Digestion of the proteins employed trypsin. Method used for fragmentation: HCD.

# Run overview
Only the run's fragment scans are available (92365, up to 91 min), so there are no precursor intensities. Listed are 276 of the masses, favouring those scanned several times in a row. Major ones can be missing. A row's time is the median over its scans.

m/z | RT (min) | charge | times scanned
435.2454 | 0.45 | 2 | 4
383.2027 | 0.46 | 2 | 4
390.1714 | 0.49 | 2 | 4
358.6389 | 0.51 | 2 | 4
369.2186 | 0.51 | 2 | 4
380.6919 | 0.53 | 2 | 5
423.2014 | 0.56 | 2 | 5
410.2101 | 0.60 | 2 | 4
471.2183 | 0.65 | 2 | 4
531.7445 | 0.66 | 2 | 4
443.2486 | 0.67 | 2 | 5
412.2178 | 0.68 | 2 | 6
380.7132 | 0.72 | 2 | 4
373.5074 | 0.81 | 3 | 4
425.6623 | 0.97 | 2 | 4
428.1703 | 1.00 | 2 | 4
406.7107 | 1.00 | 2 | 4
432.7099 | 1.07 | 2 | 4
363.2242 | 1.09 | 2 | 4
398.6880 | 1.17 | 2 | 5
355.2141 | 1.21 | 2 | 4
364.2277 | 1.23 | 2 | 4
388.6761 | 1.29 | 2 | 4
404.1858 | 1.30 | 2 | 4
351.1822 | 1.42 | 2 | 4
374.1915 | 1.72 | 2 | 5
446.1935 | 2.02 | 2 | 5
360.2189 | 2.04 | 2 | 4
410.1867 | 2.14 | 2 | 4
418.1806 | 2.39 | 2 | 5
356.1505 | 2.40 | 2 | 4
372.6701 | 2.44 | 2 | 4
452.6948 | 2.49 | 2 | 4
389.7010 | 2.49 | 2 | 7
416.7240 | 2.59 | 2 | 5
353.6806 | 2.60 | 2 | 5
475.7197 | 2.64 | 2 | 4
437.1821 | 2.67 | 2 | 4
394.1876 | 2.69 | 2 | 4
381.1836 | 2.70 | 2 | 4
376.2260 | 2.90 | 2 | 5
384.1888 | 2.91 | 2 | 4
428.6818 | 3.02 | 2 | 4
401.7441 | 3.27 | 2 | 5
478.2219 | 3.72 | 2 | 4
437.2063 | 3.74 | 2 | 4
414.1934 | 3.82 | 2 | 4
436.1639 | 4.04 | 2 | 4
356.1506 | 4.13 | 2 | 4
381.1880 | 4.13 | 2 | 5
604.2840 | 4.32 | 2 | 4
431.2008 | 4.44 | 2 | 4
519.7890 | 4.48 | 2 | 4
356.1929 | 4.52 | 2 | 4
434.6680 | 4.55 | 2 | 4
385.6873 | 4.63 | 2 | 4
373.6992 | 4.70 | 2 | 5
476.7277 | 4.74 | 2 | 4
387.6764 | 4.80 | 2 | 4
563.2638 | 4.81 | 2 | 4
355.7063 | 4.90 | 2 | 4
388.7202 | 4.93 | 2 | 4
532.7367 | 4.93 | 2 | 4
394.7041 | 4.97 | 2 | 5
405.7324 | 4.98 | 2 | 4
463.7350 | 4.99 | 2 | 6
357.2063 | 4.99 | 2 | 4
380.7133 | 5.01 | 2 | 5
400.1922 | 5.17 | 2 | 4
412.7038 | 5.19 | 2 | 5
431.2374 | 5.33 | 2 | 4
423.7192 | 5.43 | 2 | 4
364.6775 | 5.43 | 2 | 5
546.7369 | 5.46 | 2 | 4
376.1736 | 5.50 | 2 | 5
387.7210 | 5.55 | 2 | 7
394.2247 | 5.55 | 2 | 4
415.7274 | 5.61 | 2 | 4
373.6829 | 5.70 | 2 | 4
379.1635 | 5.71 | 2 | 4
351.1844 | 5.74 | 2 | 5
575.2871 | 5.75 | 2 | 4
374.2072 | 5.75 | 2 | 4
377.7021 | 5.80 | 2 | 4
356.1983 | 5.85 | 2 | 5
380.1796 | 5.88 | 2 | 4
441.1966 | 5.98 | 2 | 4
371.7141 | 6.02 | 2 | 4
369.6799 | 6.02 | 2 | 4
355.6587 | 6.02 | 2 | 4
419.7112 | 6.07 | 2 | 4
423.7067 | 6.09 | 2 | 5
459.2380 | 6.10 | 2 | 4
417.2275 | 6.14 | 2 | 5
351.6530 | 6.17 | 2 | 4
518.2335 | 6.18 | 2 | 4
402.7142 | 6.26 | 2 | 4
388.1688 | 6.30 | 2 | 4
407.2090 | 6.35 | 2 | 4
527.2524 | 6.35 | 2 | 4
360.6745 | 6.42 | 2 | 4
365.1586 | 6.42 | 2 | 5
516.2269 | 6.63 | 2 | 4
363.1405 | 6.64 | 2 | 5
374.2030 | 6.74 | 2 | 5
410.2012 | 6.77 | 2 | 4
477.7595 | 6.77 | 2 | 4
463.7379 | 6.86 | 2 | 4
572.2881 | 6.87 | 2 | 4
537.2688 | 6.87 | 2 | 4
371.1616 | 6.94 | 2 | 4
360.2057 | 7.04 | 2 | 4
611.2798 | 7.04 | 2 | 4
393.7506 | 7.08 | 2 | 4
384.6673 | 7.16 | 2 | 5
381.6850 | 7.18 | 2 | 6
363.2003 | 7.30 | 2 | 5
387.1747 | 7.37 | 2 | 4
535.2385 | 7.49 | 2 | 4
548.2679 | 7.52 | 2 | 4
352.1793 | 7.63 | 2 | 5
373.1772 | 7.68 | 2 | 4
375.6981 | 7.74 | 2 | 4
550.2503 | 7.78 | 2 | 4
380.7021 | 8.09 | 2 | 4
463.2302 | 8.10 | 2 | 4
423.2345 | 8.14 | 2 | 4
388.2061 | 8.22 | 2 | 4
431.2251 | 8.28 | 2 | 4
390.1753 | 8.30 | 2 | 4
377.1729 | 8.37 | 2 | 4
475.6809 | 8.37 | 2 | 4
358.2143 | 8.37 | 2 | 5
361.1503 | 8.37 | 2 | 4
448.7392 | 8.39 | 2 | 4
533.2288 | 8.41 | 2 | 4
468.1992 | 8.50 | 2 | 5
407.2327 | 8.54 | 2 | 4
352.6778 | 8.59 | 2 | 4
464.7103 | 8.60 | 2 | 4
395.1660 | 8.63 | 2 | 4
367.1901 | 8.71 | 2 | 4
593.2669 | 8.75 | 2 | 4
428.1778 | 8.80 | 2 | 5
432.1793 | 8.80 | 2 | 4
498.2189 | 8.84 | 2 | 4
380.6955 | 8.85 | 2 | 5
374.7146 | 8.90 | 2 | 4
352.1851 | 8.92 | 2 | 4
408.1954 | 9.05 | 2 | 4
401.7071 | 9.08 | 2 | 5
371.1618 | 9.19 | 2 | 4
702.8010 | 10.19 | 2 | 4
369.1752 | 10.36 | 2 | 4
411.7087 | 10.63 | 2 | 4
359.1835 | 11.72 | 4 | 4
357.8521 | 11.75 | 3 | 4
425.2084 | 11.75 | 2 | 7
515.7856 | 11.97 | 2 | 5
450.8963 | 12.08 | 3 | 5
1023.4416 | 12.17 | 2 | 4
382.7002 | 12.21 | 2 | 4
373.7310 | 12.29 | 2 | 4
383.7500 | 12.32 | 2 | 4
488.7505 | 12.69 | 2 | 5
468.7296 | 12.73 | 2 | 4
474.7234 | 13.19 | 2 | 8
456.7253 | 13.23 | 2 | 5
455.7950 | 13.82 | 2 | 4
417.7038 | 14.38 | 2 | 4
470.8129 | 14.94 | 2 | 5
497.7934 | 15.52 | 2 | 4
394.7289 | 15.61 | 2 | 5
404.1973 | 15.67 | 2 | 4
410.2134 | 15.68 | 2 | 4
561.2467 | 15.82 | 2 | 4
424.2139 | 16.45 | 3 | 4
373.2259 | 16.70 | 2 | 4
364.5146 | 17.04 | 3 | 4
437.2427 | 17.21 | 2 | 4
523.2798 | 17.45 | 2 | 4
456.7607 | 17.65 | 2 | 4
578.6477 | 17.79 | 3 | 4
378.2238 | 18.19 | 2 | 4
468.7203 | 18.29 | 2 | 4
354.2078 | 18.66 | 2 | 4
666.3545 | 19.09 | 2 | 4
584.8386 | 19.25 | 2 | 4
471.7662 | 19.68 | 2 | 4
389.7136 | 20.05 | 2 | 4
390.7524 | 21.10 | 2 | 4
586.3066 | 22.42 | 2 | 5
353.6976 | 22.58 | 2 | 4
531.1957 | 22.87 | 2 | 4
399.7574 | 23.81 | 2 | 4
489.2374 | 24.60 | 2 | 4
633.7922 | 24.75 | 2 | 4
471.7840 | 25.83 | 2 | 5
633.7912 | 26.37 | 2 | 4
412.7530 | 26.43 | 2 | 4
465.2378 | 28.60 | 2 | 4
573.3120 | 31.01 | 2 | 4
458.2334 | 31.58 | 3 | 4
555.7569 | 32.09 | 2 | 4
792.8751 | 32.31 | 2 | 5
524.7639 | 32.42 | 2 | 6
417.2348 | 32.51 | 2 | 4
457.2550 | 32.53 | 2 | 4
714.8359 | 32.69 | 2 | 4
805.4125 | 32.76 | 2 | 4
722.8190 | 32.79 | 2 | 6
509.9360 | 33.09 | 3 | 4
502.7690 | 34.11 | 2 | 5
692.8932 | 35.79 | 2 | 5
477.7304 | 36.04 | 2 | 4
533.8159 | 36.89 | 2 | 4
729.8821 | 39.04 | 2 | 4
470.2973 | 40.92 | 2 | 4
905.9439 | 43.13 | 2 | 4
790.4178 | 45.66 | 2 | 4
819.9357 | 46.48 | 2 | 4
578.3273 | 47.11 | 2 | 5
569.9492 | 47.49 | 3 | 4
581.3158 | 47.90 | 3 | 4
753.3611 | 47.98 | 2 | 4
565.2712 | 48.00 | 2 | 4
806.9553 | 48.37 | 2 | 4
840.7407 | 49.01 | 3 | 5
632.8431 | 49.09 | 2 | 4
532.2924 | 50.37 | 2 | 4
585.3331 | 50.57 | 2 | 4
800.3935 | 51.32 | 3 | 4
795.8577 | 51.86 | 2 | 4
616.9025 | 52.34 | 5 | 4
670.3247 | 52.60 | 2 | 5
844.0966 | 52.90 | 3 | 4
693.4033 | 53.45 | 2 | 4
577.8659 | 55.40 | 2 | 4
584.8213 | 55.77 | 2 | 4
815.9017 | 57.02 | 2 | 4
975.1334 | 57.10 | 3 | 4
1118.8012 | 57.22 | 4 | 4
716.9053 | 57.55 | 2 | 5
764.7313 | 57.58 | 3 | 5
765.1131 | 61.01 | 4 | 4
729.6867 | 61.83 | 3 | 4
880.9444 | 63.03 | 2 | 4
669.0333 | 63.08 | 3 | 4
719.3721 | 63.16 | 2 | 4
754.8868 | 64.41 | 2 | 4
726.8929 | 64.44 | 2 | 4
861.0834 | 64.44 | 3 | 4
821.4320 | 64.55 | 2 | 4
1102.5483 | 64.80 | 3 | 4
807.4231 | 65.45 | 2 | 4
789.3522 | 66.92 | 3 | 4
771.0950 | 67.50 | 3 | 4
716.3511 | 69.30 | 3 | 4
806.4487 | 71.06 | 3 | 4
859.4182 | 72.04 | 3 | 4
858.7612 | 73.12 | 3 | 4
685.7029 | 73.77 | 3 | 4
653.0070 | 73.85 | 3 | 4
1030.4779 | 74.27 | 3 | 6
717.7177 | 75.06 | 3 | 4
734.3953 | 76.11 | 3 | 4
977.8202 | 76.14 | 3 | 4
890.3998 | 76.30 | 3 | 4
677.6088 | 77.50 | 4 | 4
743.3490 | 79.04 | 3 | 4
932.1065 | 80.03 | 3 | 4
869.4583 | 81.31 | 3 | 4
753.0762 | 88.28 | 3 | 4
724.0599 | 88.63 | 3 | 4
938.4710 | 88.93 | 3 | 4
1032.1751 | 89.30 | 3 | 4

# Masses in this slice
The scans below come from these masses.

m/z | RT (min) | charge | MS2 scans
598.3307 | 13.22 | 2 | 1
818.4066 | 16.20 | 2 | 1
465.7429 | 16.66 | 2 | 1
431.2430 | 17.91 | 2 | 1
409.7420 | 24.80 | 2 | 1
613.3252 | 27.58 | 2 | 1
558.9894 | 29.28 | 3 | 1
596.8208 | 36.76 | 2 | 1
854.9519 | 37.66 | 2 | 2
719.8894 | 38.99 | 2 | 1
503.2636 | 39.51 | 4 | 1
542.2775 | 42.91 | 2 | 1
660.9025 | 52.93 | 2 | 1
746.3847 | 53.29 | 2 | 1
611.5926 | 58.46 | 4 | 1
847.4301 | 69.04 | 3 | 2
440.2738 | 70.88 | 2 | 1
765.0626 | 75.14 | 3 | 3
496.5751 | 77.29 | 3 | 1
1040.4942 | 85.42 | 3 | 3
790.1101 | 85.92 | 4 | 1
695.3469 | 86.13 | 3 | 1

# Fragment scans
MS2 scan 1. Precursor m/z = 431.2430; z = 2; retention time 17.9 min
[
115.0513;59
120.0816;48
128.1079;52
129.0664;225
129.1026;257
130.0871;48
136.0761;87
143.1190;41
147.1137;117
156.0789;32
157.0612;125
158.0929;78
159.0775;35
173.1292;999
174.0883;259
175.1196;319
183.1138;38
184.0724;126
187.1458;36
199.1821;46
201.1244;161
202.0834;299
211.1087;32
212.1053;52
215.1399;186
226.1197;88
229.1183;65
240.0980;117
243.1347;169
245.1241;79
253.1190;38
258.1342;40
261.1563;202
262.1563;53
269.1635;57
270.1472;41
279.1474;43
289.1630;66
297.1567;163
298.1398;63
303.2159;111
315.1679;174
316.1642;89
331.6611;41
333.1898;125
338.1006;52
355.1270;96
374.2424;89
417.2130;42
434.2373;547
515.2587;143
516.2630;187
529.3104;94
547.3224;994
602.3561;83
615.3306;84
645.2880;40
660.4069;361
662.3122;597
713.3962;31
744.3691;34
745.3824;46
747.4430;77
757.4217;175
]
Peak assignments: 158.09: y1-NH3, 159.08: internal AS, 173.13: internal SI-CO, 174.09: a2, 175.12: y1, 183.11: internal SI-H2O, 184.07: b2-H2O, 187.15: internal LT-CO, 201.12: internal SI, 202.08: b2, 215.14: internal LT, 245.12: y2-NH3, 297.16: b3-H2O, 298.14: b3-NH3, 315.17: b3, 316.16: y3-NH3, 333.19: y3, 417.21: y4-NH3, 434.24: y4, 529.31: y5-H2O, 547.32: y5, 660.41: y6, 747.44: y7
Putative IDs: {"NSILTASR": "very strong, 99%"}

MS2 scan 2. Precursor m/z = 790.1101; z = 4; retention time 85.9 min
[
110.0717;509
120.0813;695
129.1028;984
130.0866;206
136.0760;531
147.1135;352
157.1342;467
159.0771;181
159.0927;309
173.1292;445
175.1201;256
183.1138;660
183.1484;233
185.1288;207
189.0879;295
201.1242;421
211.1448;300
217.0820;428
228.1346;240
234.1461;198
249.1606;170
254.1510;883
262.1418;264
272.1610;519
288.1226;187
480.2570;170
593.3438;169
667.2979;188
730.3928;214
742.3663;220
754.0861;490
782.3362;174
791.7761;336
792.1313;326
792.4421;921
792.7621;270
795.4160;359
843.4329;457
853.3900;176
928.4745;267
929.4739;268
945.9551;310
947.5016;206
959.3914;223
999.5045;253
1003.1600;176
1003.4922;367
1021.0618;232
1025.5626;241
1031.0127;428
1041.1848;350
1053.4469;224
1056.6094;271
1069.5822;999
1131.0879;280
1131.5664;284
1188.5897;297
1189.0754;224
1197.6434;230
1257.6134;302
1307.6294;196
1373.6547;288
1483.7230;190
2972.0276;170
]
Peak assignments: 120.08: F immonium, 129.10: y1-H2O, 130.09: y1-NH3, 147.11: y1, 159.09: W immonium, 262.14: y2, 667.30: y5, 782.34: y6, 928.47: b8, 929.47: b8 iso1, 959.39: y16²⁺, 999.50: b9, 1053.45: y9
Putative IDs: {"KIEDAIEEAIQWLDGNQLAEADEFEDK with a calcium ion in place of two protons (+37.947 Da); the site is not settled": "weak, 40%", "something unlisted": "weak, 60%"}

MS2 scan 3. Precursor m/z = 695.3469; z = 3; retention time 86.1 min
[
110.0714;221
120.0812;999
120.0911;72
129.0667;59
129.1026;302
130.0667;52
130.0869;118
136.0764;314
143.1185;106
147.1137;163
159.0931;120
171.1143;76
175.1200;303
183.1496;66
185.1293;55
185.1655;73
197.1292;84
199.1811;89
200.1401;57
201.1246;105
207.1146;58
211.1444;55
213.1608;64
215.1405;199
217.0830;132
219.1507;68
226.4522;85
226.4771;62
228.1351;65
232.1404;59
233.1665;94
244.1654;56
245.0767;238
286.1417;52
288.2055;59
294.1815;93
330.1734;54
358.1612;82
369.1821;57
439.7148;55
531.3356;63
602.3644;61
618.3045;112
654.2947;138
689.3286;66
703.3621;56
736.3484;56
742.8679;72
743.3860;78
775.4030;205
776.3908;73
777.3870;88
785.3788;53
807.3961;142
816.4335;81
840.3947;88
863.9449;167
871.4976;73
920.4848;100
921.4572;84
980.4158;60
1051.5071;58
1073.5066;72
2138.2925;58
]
Peak assignments: 120.08: F immonium, 175.12: y1, 217.08: a2, 245.08: b2, 288.21: y2, 358.16: b3, 602.36: y6, 742.87: y15²⁺, 807.40: y16²⁺, 863.94: y17²⁺, 920.48: y18²⁺, 980.42: b9
Putative IDs: {"DELLETAGEVFANAASGVLR with a sodium ion in place of a proton (+21.982 Da); the site is not settled": "weak, 40%", "something unlisted": "weak, 60%"}

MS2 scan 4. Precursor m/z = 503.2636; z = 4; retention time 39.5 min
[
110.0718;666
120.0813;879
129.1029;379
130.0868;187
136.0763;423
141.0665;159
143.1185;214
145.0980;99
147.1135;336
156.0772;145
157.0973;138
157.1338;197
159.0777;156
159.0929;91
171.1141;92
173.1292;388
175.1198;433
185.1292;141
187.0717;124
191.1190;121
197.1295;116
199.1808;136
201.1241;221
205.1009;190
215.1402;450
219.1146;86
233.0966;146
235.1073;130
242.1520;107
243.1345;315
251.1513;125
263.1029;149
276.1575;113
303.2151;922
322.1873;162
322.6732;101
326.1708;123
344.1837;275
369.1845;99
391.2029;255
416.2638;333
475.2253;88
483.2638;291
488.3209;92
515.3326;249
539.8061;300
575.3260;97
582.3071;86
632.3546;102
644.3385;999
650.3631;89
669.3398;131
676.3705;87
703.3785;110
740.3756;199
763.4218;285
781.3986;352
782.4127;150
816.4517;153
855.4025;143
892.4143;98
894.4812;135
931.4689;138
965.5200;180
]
Peak assignments: 110.07: H immonium, 143.12: internal LG-CO, 157.13: internal AI-CO, 171.11: internal LG, 175.12: y1, 185.13: internal AI, 205.10: internal TM-CO, 215.14: a2, 233.10: internal TM, 243.13: b2, 251.15: internal IH, 303.22: y2, 322.19: internal AIH, 322.67: y5²⁺, 326.17: b3-H2O, 344.18: b3, 391.20: y6²⁺, 475.23: b4, 483.26: y8²⁺, 539.81: y9²⁺, 575.33: y10²⁺, 644.34: y5, 781.40: y6, 894.48: y7, 965.52: y8
Putative IDs: {"IETMLGDTAIAIHPEDKR": "very strong, 99%"}
Likely co-fragmented peptide: FDASFYPR [z=2] - 263.10: b2, 582.31: y4, 669.34: y5, 740.38: y6, 855.40: y7

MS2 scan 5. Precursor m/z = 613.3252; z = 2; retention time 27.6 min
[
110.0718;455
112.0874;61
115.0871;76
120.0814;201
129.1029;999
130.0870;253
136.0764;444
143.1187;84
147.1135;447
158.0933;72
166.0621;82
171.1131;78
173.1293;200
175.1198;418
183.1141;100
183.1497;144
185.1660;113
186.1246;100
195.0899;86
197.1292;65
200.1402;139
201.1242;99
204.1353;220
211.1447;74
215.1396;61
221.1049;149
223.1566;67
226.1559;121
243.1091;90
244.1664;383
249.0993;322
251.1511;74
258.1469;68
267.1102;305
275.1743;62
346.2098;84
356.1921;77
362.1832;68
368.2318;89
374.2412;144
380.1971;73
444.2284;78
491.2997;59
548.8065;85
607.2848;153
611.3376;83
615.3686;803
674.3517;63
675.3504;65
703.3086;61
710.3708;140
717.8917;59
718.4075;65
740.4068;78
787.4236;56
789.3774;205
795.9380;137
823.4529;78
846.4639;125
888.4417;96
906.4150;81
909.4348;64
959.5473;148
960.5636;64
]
Peak assignments: no ion series assigned
Putative IDs: unidentified

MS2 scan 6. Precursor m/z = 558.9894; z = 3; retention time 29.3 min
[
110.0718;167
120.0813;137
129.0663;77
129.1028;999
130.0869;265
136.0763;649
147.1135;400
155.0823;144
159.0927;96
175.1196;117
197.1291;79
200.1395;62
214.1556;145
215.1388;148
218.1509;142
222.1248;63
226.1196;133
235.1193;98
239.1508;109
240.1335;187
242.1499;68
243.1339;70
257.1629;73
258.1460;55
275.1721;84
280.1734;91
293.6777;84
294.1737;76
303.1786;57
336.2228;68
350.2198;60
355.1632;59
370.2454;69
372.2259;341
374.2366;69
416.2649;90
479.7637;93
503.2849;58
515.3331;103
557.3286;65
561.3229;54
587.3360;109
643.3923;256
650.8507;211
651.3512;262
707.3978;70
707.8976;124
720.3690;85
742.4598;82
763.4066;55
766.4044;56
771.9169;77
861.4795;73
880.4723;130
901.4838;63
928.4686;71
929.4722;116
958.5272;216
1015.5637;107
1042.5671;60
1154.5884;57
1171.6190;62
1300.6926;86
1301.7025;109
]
Peak assignments: 110.07: H immonium, 129.10: y1-H2O, 130.09: y1-NH3, 147.11: y1, 200.14: y2-H2O, 218.15: y2, 239.15: b2-H2O, 240.13: b2-NH3, 257.16: b2, 293.68: b5-H2O²⁺, 294.17: b5-NH3²⁺, 350.22: b6-H2O²⁺, 370.25: b3, 374.24: y4, 479.76: y10²⁺, 503.28: y5, 587.34: b5-NH3, 861.48: y9, 958.53: y10, 1042.57: b10-NH3, 1301.70: b12
Putative IDs: {"QKLPHLPGTSIEGVAK": "very strong, 99%"}
Likely co-fragmented peptide: VGDTVQVIAGR [z=2] - 175.12: y1, 303.18: y3, 416.26: y4, 515.33: y5, 643.39: y6, 742.46: y7, 1015.56: y10

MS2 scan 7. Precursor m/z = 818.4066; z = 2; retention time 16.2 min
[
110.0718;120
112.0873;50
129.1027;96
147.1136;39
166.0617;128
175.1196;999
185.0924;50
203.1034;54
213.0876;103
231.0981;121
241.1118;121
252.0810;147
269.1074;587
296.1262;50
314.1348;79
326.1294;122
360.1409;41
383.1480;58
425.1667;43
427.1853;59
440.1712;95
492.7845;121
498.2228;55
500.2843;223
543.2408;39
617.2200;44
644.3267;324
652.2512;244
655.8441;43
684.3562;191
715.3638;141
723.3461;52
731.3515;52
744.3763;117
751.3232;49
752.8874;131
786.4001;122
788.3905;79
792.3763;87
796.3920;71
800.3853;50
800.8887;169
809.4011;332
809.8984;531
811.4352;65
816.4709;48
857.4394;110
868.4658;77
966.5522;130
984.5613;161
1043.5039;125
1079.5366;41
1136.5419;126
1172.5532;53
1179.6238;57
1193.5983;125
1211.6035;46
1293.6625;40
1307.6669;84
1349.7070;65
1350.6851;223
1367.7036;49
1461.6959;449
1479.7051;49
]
Peak assignments: 110.07: H immonium, 112.09: R-NH3 immonium, 175.12: y1, 185.09: internal PD-CO, 213.09: internal PD, 241.11: a2, 269.11: b2, 326.13: b3, 383.15: b4, 440.17: b5, 492.78: y9²⁺, 500.28: y4, 652.25: b7, 655.84: y13²⁺, 684.36: y14²⁺, 731.35: b15²⁺, 744.38: y15-NH3²⁺, 751.32: b8, 752.89: y15²⁺, 809.40: precursor-H2O²⁺, 809.90: precursor-NH3²⁺, 868.47: y8-NH3, 966.55: y9-H2O, 984.56: y9, 1179.62: y11-NH3, 1293.66: y13-NH3, 1349.71: y14-H2O, 1350.69: y14-NH3, 1367.70: y14, 1461.70: b15
Putative IDs: {"MHGGGPDVTAGRPLDR": "very strong, 99%"}

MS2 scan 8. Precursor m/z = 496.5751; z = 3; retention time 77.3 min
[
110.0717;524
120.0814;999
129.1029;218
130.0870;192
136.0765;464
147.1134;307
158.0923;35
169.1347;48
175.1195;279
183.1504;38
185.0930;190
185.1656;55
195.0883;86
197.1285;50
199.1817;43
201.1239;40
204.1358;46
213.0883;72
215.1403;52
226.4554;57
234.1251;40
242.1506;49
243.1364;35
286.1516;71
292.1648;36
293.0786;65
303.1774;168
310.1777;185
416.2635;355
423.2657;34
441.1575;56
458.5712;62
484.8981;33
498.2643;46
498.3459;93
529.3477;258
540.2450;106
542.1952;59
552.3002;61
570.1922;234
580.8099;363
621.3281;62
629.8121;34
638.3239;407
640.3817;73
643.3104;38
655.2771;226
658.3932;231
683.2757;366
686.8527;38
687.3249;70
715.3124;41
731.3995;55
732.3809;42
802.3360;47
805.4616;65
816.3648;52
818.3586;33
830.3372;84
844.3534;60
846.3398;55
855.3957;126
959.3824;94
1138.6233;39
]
Peak assignments: no ion series assigned
Putative IDs: no reliable match

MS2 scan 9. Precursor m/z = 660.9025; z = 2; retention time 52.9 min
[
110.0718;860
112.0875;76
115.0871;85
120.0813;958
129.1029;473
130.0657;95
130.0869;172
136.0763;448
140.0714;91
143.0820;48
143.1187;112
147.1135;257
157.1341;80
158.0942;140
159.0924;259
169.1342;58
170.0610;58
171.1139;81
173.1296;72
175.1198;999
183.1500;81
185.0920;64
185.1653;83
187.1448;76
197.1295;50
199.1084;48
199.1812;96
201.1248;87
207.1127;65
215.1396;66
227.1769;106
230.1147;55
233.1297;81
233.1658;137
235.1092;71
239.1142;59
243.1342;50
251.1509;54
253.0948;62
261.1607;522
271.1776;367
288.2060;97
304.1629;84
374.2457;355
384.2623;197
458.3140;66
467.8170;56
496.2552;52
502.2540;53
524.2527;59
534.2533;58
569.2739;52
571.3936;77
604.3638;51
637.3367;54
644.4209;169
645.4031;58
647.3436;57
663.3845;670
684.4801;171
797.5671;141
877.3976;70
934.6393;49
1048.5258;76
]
Peak assignments: 110.07: H immonium, 112.09: R-NH3 immonium, 143.12: a2, 158.09: y1-NH3, 171.11: b2, 175.12: y1, 271.18: y2-NH3, 288.21: y2, 384.26: y3-NH3, 458.31: y4, 467.82: y8²⁺, 496.26: a5, 524.25: b5, 571.39: y5, 604.36: y11²⁺, 637.34: b6, 684.48: y6, 797.57: y7, 934.64: y8
Putative IDs: {"IGSEHLLLGLLR": "very strong, 99%"}

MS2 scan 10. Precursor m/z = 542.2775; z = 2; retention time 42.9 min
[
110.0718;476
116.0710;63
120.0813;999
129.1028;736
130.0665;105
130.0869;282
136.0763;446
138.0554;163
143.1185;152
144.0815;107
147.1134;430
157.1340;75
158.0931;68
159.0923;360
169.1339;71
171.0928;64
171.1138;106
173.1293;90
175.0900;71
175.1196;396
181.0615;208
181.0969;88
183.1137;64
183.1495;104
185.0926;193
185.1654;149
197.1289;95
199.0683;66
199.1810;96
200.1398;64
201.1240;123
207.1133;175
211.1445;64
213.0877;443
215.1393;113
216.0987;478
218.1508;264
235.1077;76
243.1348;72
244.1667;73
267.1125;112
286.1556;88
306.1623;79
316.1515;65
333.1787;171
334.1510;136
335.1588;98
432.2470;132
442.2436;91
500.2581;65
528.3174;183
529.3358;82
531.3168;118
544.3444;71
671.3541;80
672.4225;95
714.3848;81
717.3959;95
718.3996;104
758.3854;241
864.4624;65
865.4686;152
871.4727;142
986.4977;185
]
Peak assignments: 120.08: F immonium, 136.08: Y immonium, 158.09: y1-NH3, 175.12: y1, 185.09: a2, 213.09: b2, 316.15: internal DIS, 671.35: y5, 758.39: y6, 871.47: y7, 986.50: y8
Putative IDs: {"PDISFYSVR": "very strong, 99%"}

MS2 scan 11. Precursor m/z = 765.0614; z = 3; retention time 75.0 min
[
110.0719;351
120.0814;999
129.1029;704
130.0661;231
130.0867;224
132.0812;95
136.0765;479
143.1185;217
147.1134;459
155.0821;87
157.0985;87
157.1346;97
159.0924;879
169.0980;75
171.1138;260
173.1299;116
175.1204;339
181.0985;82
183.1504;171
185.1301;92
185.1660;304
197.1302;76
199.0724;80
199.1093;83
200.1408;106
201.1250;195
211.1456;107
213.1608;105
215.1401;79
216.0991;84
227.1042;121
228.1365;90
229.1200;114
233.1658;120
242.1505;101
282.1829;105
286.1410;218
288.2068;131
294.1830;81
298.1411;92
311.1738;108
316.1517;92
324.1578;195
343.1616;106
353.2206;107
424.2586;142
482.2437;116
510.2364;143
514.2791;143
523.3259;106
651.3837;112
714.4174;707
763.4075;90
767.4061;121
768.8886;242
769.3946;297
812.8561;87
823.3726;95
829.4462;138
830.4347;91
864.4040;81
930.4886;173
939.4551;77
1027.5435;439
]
Peak assignments: 159.09: W immonium, 175.12: y1, 199.07: b2-H2O, 288.21: y2, 298.14: b3-H2O, 316.15: b3, 324.16: internal PPE, 510.24: internal PPEW, 514.28: y9²⁺, 714.42: y6, 768.89: y13²⁺, 769.39: y13²⁺ iso1, 829.45: y7, 930.49: y8, 1027.54: y9
Putative IDs: {"ESVLQSLPPEWPTDPISEIR": "strong, 90%"}

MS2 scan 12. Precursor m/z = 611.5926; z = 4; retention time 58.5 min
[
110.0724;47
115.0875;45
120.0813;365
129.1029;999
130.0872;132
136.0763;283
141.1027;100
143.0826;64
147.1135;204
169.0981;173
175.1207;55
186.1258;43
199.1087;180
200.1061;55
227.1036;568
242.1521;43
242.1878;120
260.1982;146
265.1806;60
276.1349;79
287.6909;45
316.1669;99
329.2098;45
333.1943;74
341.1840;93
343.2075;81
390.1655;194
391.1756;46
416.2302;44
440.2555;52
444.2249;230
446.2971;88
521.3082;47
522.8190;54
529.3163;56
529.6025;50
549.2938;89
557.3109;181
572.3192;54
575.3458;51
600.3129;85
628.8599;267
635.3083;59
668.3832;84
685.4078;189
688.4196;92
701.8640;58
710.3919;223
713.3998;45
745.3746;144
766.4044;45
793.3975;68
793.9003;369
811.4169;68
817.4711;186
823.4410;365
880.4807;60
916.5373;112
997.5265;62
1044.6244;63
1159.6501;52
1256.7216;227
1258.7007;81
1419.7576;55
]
Peak assignments: 120.08: F immonium, 129.10: y1-H2O, 130.09: y1-NH3, 136.08: Y immonium, 141.10: internal PA-CO, 147.11: y1, 169.10: internal PA, 199.11: internal PE-CO, 227.10: internal PE, 242.15: internal QL, 242.19: b2, 260.20: y2, 276.13: internal FQ, 316.17: internal PAF, 341.18: internal PDK, 343.21: b6²⁺, 390.17: internal PEY, 444.22: internal PAFQ, 446.30: y4, 522.82: y9²⁺, 549.29: y14³⁺, 557.31: internal PAFQL, 575.35: y5, 628.86: y11²⁺, 668.38: b6-NH3, 685.41: b6, 688.42: y6, 701.86: y12-NH3²⁺, 710.39: y12²⁺, 766.40: b20³⁺, 817.47: y7, 823.44: y14²⁺, 916.54: y8, 1044.62: y9, 1159.65: y10, 1256.72: y11, 1419.76: y12
Putative IDs: {"LKPAFQLPEYPDKVELESVLK": "very strong, 99%"}

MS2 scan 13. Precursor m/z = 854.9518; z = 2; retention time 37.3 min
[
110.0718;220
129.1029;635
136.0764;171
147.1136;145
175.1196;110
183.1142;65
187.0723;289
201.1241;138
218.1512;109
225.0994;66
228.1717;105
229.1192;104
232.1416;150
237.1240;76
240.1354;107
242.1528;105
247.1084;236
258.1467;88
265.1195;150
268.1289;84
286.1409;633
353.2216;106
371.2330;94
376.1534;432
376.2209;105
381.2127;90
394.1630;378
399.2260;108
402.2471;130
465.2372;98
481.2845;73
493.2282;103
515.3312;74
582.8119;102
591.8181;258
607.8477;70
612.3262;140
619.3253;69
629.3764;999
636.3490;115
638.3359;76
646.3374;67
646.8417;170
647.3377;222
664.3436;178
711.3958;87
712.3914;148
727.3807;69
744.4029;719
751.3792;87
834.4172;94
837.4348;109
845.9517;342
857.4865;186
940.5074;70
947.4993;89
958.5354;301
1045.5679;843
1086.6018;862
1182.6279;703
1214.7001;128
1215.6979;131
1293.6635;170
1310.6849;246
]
Peak assignments: 110.07: H immonium, 175.12: y1, 187.07: b2, 201.12: internal IN[+0.9840]-CO, 225.10: internal HS, 229.12: internal IN[+0.9840], 232.14: y2, 242.15: internal IQ, 258.15: a3, 268.13: b3-H2O, 286.14: b3, 371.23: a4, 381.21: b4-H2O, 399.23: b4, 402.25: y4, 515.33: y5, 582.81: y11-H2O²⁺, 591.82: y11²⁺, 629.38: y6, 636.35: a6, 646.34: b6-H2O, 646.84: y12-H2O²⁺, 647.34: y12-NH3²⁺, 664.34: b6, 712.39: y13²⁺, 727.38: y7-NH3, 744.40: y7, 751.38: b7, 834.42: b8-H2O, 845.95: precursor-H2O²⁺, 857.49: y8, 947.50: b9-H2O, 958.54: y9, 1045.57: y10, 1182.63: y11, 1293.66: y12-NH3, 1310.68: y12
Putative IDs: {"EGVIQHSTIN[+0.9840]NLGIGR": "very strong, 98%"}

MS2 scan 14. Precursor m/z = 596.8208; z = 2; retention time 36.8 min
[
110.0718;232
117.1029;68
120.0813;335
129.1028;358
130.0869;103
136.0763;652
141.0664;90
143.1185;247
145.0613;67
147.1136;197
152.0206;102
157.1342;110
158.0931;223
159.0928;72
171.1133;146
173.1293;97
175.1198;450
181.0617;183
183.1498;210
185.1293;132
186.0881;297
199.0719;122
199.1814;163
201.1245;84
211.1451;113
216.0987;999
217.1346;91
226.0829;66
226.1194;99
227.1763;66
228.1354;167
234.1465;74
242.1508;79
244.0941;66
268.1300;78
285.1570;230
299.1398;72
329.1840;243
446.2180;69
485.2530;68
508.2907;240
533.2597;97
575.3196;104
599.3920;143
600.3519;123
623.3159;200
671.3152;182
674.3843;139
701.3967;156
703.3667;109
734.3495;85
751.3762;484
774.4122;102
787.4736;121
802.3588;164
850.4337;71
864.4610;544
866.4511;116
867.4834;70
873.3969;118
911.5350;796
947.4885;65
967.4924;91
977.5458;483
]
Peak assignments: 136.08: Y immonium, 158.09: y1-NH3, 175.12: y1, 199.07: b2-NH3, 216.10: b2, 329.18: b3, 508.29: y4, 623.32: y5, 734.35: y6-NH3, 751.38: y6, 864.46: y7, 947.49: b8, 977.55: y8
Putative IDs: {"SQLLQDYVAR": "very strong, 99%"}

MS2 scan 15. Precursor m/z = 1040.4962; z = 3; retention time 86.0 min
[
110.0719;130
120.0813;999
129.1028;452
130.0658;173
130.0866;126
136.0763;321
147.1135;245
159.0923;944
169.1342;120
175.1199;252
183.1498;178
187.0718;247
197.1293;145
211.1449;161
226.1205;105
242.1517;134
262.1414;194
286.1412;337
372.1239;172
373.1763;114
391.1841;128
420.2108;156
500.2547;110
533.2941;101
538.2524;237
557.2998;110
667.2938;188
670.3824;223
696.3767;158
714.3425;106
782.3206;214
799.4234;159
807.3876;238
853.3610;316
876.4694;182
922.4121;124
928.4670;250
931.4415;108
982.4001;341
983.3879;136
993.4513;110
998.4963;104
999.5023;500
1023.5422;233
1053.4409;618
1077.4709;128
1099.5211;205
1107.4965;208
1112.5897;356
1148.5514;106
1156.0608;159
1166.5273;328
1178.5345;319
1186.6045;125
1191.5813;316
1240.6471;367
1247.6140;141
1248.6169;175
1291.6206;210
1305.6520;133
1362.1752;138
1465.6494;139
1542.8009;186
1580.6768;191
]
Peak assignments: 120.08: F immonium, 129.10: y1-H2O, 130.09: y1-NH3, 147.11: y1, 159.09: W immonium, 187.07: internal DA, 242.15: internal IQ, 262.14: y2, 286.14: internal LDG, 373.18: y3-H2O, 391.18: y3, 500.25: b9²⁺, 538.25: y4, 557.30: b5, 667.29: y5, 670.38: b6, 782.32: y6, 799.42: b7, 853.36: y7, 928.47: b8, 982.40: y8, 999.50: b9, 1053.44: y9, 1112.59: b10, 1166.53: y10, 1240.65: b11, 1291.62: b23²⁺, 1465.65: y13, 1580.68: y14
Putative IDs: {"KIEDAIEEAIQWLDGNQLAEADEFEDK": "very strong, 99%"}

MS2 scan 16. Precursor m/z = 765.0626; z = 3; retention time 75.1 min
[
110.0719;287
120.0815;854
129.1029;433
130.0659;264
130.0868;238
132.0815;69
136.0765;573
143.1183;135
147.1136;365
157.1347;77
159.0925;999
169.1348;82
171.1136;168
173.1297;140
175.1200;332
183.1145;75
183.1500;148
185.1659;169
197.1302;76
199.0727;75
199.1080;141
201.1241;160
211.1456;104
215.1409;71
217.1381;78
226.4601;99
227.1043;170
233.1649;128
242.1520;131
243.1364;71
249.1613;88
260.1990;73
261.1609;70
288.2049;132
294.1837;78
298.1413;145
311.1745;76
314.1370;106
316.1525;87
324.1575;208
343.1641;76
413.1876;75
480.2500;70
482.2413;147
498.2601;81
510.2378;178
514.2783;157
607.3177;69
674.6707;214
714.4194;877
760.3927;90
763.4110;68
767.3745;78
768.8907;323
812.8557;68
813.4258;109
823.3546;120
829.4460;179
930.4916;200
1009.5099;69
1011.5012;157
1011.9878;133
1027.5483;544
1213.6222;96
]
The same precursor as scan 11 and at about the same time. Recurring here: that scan's y1, y2, y6, y7, y8, y9, y9²⁺ and y13²⁺.
Peak assignments: 159.09: W immonium, 175.12: y1, 199.07: b2-H2O, 288.20: y2, 298.14: b3-H2O, 314.14: internal PTD, 316.15: b3, 324.16: internal PPE, 413.19: internal PEW, 510.24: internal PPEW, 514.28: y9²⁺, 607.32: y10²⁺, 714.42: y6, 768.89: y13²⁺, 829.45: y7, 930.49: y8, 1027.55: y9, 1213.62: y10
Putative IDs: {"ESVLQSLPPEWPTDPISEIR": "strong, 90%"}

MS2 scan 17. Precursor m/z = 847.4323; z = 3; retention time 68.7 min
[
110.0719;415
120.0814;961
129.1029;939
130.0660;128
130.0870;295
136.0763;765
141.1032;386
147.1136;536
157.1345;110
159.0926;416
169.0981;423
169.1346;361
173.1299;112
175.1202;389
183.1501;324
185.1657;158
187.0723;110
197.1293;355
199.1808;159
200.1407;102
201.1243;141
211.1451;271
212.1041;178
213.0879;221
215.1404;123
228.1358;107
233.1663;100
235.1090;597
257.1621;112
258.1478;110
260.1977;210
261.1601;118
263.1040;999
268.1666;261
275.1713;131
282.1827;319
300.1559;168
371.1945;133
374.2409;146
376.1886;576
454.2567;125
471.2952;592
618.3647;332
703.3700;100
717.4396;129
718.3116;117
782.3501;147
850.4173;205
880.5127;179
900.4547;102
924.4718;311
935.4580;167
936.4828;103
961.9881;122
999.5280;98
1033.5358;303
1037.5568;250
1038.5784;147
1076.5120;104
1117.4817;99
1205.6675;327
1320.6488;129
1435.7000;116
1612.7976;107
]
Peak assignments: 120.08: F immonium, 129.10: y1-H2O, 130.09: y1-NH3, 136.08: Y immonium, 147.11: y1, 159.09: W immonium, 235.11: a2, 257.16: y2-H2O, 258.15: y2-NH3, 263.10: b2, 268.17: internal PVA, 275.17: y2, 374.24: y3, 376.19: b3, 935.46: y16²⁺, 1033.54: y18²⁺, 1205.67: y11, 1612.80: y14
Putative IDs: {"DFLVPVAWYEDGSRPGYTIVQK": "strong, 90%"}

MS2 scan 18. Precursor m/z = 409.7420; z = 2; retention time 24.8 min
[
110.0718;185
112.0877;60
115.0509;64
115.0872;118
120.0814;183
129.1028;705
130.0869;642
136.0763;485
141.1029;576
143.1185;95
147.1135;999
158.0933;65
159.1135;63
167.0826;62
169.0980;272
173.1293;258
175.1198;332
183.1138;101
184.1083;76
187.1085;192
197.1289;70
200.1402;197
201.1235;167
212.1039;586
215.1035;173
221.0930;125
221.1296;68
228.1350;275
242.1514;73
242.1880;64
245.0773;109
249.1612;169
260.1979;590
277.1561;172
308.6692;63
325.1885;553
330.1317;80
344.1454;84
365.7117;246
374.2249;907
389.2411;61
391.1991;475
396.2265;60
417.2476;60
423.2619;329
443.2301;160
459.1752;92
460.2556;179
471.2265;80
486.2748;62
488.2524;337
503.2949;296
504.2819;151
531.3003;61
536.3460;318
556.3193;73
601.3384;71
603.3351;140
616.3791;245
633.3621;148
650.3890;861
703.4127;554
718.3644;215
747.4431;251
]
Peak assignments: 129.10: y1-H2O, 130.09: y1-NH3, 136.08: Y immonium, 141.10: a2, 147.11: y1, 169.10: b2, 184.11: internal PN-CO, 200.14: internal NL-CO, 212.10: internal PN, 228.14: internal NL, 242.19: y2-H2O, 249.16: internal LY-CO, 260.20: y2, 277.16: internal LY, 325.19: internal PNL, 365.71: y6-NH3²⁺, 374.22: y6²⁺, 391.20: internal NLY, 396.23: b4, 423.26: y3, 488.25: internal PNLY, 504.28: internal NLYI, 536.35: y4, 601.34: internal PNLYI, 633.36: y5-NH3, 650.39: y5, 747.44: y6
Putative IDs: {"APNLYIK": "very strong, 99%"}

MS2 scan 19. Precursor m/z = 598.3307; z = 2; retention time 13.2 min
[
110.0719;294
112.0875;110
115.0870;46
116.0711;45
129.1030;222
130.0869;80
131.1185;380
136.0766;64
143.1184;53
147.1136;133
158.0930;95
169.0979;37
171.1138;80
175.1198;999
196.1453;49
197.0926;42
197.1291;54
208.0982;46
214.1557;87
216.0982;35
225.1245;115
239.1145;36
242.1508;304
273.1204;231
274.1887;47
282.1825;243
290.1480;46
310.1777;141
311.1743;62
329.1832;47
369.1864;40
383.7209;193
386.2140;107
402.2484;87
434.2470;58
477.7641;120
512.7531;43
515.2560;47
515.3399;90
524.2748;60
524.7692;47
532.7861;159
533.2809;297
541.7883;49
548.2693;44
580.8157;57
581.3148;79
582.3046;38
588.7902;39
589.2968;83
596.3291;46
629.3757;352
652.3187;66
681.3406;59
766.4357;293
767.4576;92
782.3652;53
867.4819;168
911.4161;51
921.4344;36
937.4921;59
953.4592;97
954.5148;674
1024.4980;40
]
Peak assignments: 110.07: H immonium, 112.09: R-NH3 immonium, 158.09: y1-NH3, 175.12: y1, 214.16: a2, 216.10: internal QS, 225.12: b2-NH3, 239.11: internal TH, 242.15: b2, 274.19: y2, 311.17: b3-H2O, 329.18: b3, 383.72: y6²⁺, 402.25: y3, 434.25: y7²⁺, 477.76: y8²⁺, 532.79: y9-H2O²⁺, 533.28: y9-NH3²⁺, 541.79: y9²⁺, 629.38: y5, 681.34: b6, 766.44: y6, 867.48: y7, 937.49: y8-NH3, 954.51: y8
Putative IDs: {"LQSTHNIQVR": "very strong, 99%"}

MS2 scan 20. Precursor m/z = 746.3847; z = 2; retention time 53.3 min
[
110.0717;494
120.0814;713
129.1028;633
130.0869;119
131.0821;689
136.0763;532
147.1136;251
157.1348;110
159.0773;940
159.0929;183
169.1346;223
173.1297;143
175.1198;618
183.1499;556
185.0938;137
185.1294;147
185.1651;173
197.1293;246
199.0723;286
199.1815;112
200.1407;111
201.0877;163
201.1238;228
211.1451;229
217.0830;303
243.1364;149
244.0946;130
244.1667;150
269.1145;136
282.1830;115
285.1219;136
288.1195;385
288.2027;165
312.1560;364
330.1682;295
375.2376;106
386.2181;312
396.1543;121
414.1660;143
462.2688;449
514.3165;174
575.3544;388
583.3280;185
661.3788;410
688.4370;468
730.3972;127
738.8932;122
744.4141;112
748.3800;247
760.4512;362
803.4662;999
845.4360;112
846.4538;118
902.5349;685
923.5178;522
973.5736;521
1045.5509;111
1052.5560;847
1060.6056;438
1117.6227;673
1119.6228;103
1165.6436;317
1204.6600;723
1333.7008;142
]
Peak assignments: 131.08: a2, 159.08: b2, 173.13: internal IS-CO, 175.12: y1, 199.07: internal ES-H2O, 201.09: internal AE, 201.12: internal IS, 217.08: internal ES, 288.12: b3, 288.20: y2, 375.24: y3, 414.17: b5-H2O, 462.27: y4, 575.35: y5, 688.44: y6, 803.47: y7, 902.53: y8, 973.57: y9, 1060.61: y10, 1117.62: y11, 1204.66: y12, 1333.70: y13
Putative IDs: {"SAESGSAVDIISSLR": "very strong, 99%"}

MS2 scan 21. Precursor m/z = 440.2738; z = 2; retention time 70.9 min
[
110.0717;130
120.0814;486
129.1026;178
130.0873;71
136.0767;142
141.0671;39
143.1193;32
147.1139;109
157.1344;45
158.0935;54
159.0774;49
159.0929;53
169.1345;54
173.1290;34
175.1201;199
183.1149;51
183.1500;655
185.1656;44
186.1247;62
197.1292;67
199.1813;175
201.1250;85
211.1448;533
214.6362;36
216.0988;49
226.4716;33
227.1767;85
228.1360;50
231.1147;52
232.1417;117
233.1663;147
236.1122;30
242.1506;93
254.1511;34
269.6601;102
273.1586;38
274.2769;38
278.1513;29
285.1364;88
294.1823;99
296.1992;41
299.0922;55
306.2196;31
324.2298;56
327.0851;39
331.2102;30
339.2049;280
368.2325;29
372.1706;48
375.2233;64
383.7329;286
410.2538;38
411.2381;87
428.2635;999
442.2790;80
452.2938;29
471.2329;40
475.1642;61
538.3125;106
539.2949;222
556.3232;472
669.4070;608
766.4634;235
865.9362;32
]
Peak assignments: 158.09: y1-NH3, 169.13: internal PV-CO, 175.12: y1, 183.15: a2, 197.13: internal PV, 211.14: b2, 214.64: y4²⁺, 232.14: y2, 242.15: internal LQ, 254.15: internal PVG, 306.22: b3-H2O, 324.23: b3, 331.21: y3, 339.20: internal PLQ, 375.22: y7-NH3²⁺, 383.73: y7²⁺, 410.25: y4-H2O, 411.24: y4-NH3, 428.26: y4, 452.29: b4, 539.29: y5-NH3, 556.32: y5, 669.41: y6, 766.46: y7
Putative IDs: {"LPLQPVGR": "strong, 85%", "IPLQPVGR": "very weak, 15%"}

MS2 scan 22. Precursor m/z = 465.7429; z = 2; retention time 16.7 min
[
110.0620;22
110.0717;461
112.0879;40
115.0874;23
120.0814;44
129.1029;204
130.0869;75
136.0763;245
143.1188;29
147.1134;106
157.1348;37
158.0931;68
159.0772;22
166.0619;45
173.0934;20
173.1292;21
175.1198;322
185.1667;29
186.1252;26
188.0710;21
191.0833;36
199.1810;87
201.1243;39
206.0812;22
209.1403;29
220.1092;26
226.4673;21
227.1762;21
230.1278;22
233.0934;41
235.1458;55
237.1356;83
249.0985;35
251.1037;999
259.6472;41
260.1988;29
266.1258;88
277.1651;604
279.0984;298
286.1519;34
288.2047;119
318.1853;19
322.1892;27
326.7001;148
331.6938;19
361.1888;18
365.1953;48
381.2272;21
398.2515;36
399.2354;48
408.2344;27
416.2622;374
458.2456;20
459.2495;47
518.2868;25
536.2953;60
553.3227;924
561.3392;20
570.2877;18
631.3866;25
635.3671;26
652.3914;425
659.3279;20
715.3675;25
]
Peak assignments: 110.07: H immonium, 112.09: R-NH3 immonium, 136.08: Y immonium, 158.09: y1-NH3, 175.12: y1, 209.14: internal VH-CO, 237.14: internal VH, 251.10: a2, 266.13: internal HQ, 277.17: y4²⁺, 279.10: b2, 288.20: y2, 318.19: y5-NH3²⁺, 326.70: y5²⁺, 365.20: internal VHQ, 398.25: y3-H2O, 399.24: y3-NH3, 408.23: y6²⁺, 416.26: y3, 536.30: y4-NH3, 553.32: y4, 635.37: y5-NH3, 652.39: y5
Putative IDs: {"DYVHQLR": "very strong, 99%"}

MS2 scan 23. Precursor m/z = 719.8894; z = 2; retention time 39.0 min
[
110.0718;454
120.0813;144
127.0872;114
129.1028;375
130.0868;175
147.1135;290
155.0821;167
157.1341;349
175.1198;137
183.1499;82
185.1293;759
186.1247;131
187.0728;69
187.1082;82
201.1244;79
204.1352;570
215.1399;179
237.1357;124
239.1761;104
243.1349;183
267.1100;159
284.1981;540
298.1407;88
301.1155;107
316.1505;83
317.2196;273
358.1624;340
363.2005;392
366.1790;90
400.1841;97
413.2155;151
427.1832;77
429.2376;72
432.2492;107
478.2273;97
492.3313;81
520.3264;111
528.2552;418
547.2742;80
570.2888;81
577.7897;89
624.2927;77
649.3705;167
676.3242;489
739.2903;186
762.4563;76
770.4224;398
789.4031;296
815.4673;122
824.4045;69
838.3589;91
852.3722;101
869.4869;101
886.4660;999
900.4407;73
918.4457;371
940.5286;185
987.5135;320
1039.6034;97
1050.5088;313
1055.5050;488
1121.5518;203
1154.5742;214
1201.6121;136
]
Peak assignments: 110.07: H immonium, 120.08: F immonium, 129.10: a2, 130.09: y1-NH3, 147.11: y1, 186.12: a3, 400.18: b5, 413.22: y3, 570.29: b7, 770.42: y6, 869.49: y7, 940.53: y8, 1039.60: y9
Putative IDs: {"VGGGEVAVPFLHEK": "strong, 90%"}
Likely co-fragmented peptide: ALVVHELEDDLGK [z=2] - 185.13: b2, 204.14: y2, 284.20: b3, 317.22: y3, 432.25: y4, 520.33: b5, 547.27: y5, 649.37: b6, 762.46: b7, 789.40: y7, 918.45: y8, 1055.51: y9, 1121.55: b10, 1154.57: y10

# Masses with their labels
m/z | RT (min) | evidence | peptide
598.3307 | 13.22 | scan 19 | LQSTHNIQVR
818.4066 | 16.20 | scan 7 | MHGGGPDVTAGRPLDR
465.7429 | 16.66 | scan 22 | DYVHQLR
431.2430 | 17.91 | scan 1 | NSILTASR
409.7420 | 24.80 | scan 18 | APNLYIK
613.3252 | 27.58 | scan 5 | unknown
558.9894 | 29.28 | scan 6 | QKLPHLPGTSIEGVAK
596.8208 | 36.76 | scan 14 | SQLLQDYVAR
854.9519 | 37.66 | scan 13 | EGVIQHSTIN[+0.9840]NLGIGR
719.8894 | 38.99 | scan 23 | VGGGEVAVPFLHEK
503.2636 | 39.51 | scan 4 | IETMLGDTAIAIHPEDKR
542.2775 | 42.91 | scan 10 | PDISFYSVR
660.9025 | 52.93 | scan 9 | IGSEHLLLGLLR
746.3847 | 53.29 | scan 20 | SAESGSAVDIISSLR
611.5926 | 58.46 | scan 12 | LKPAFQLPEYPDKVELESVLK
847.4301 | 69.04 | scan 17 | DFLVPVAWYEDGSRPGYTIVQK
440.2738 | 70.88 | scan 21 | LPLQPVGR
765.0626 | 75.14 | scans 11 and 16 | ESVLQSLPPEWPTDPISEIR
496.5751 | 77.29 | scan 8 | unknown
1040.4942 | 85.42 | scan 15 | KIEDAIEEAIQWLDGNQLAEADEFEDK
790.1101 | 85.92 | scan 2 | KIEDAIEEAIQWLDGNQLAEADEFEDK, carrying a calcium ion in place of two protons (+37.947 Da) at an undetermined site (only a guess)
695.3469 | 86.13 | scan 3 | DELLETAGEVFANAASGVLR, carrying a sodium ion in place of a proton (+21.982 Da) at an undetermined site (only a guess)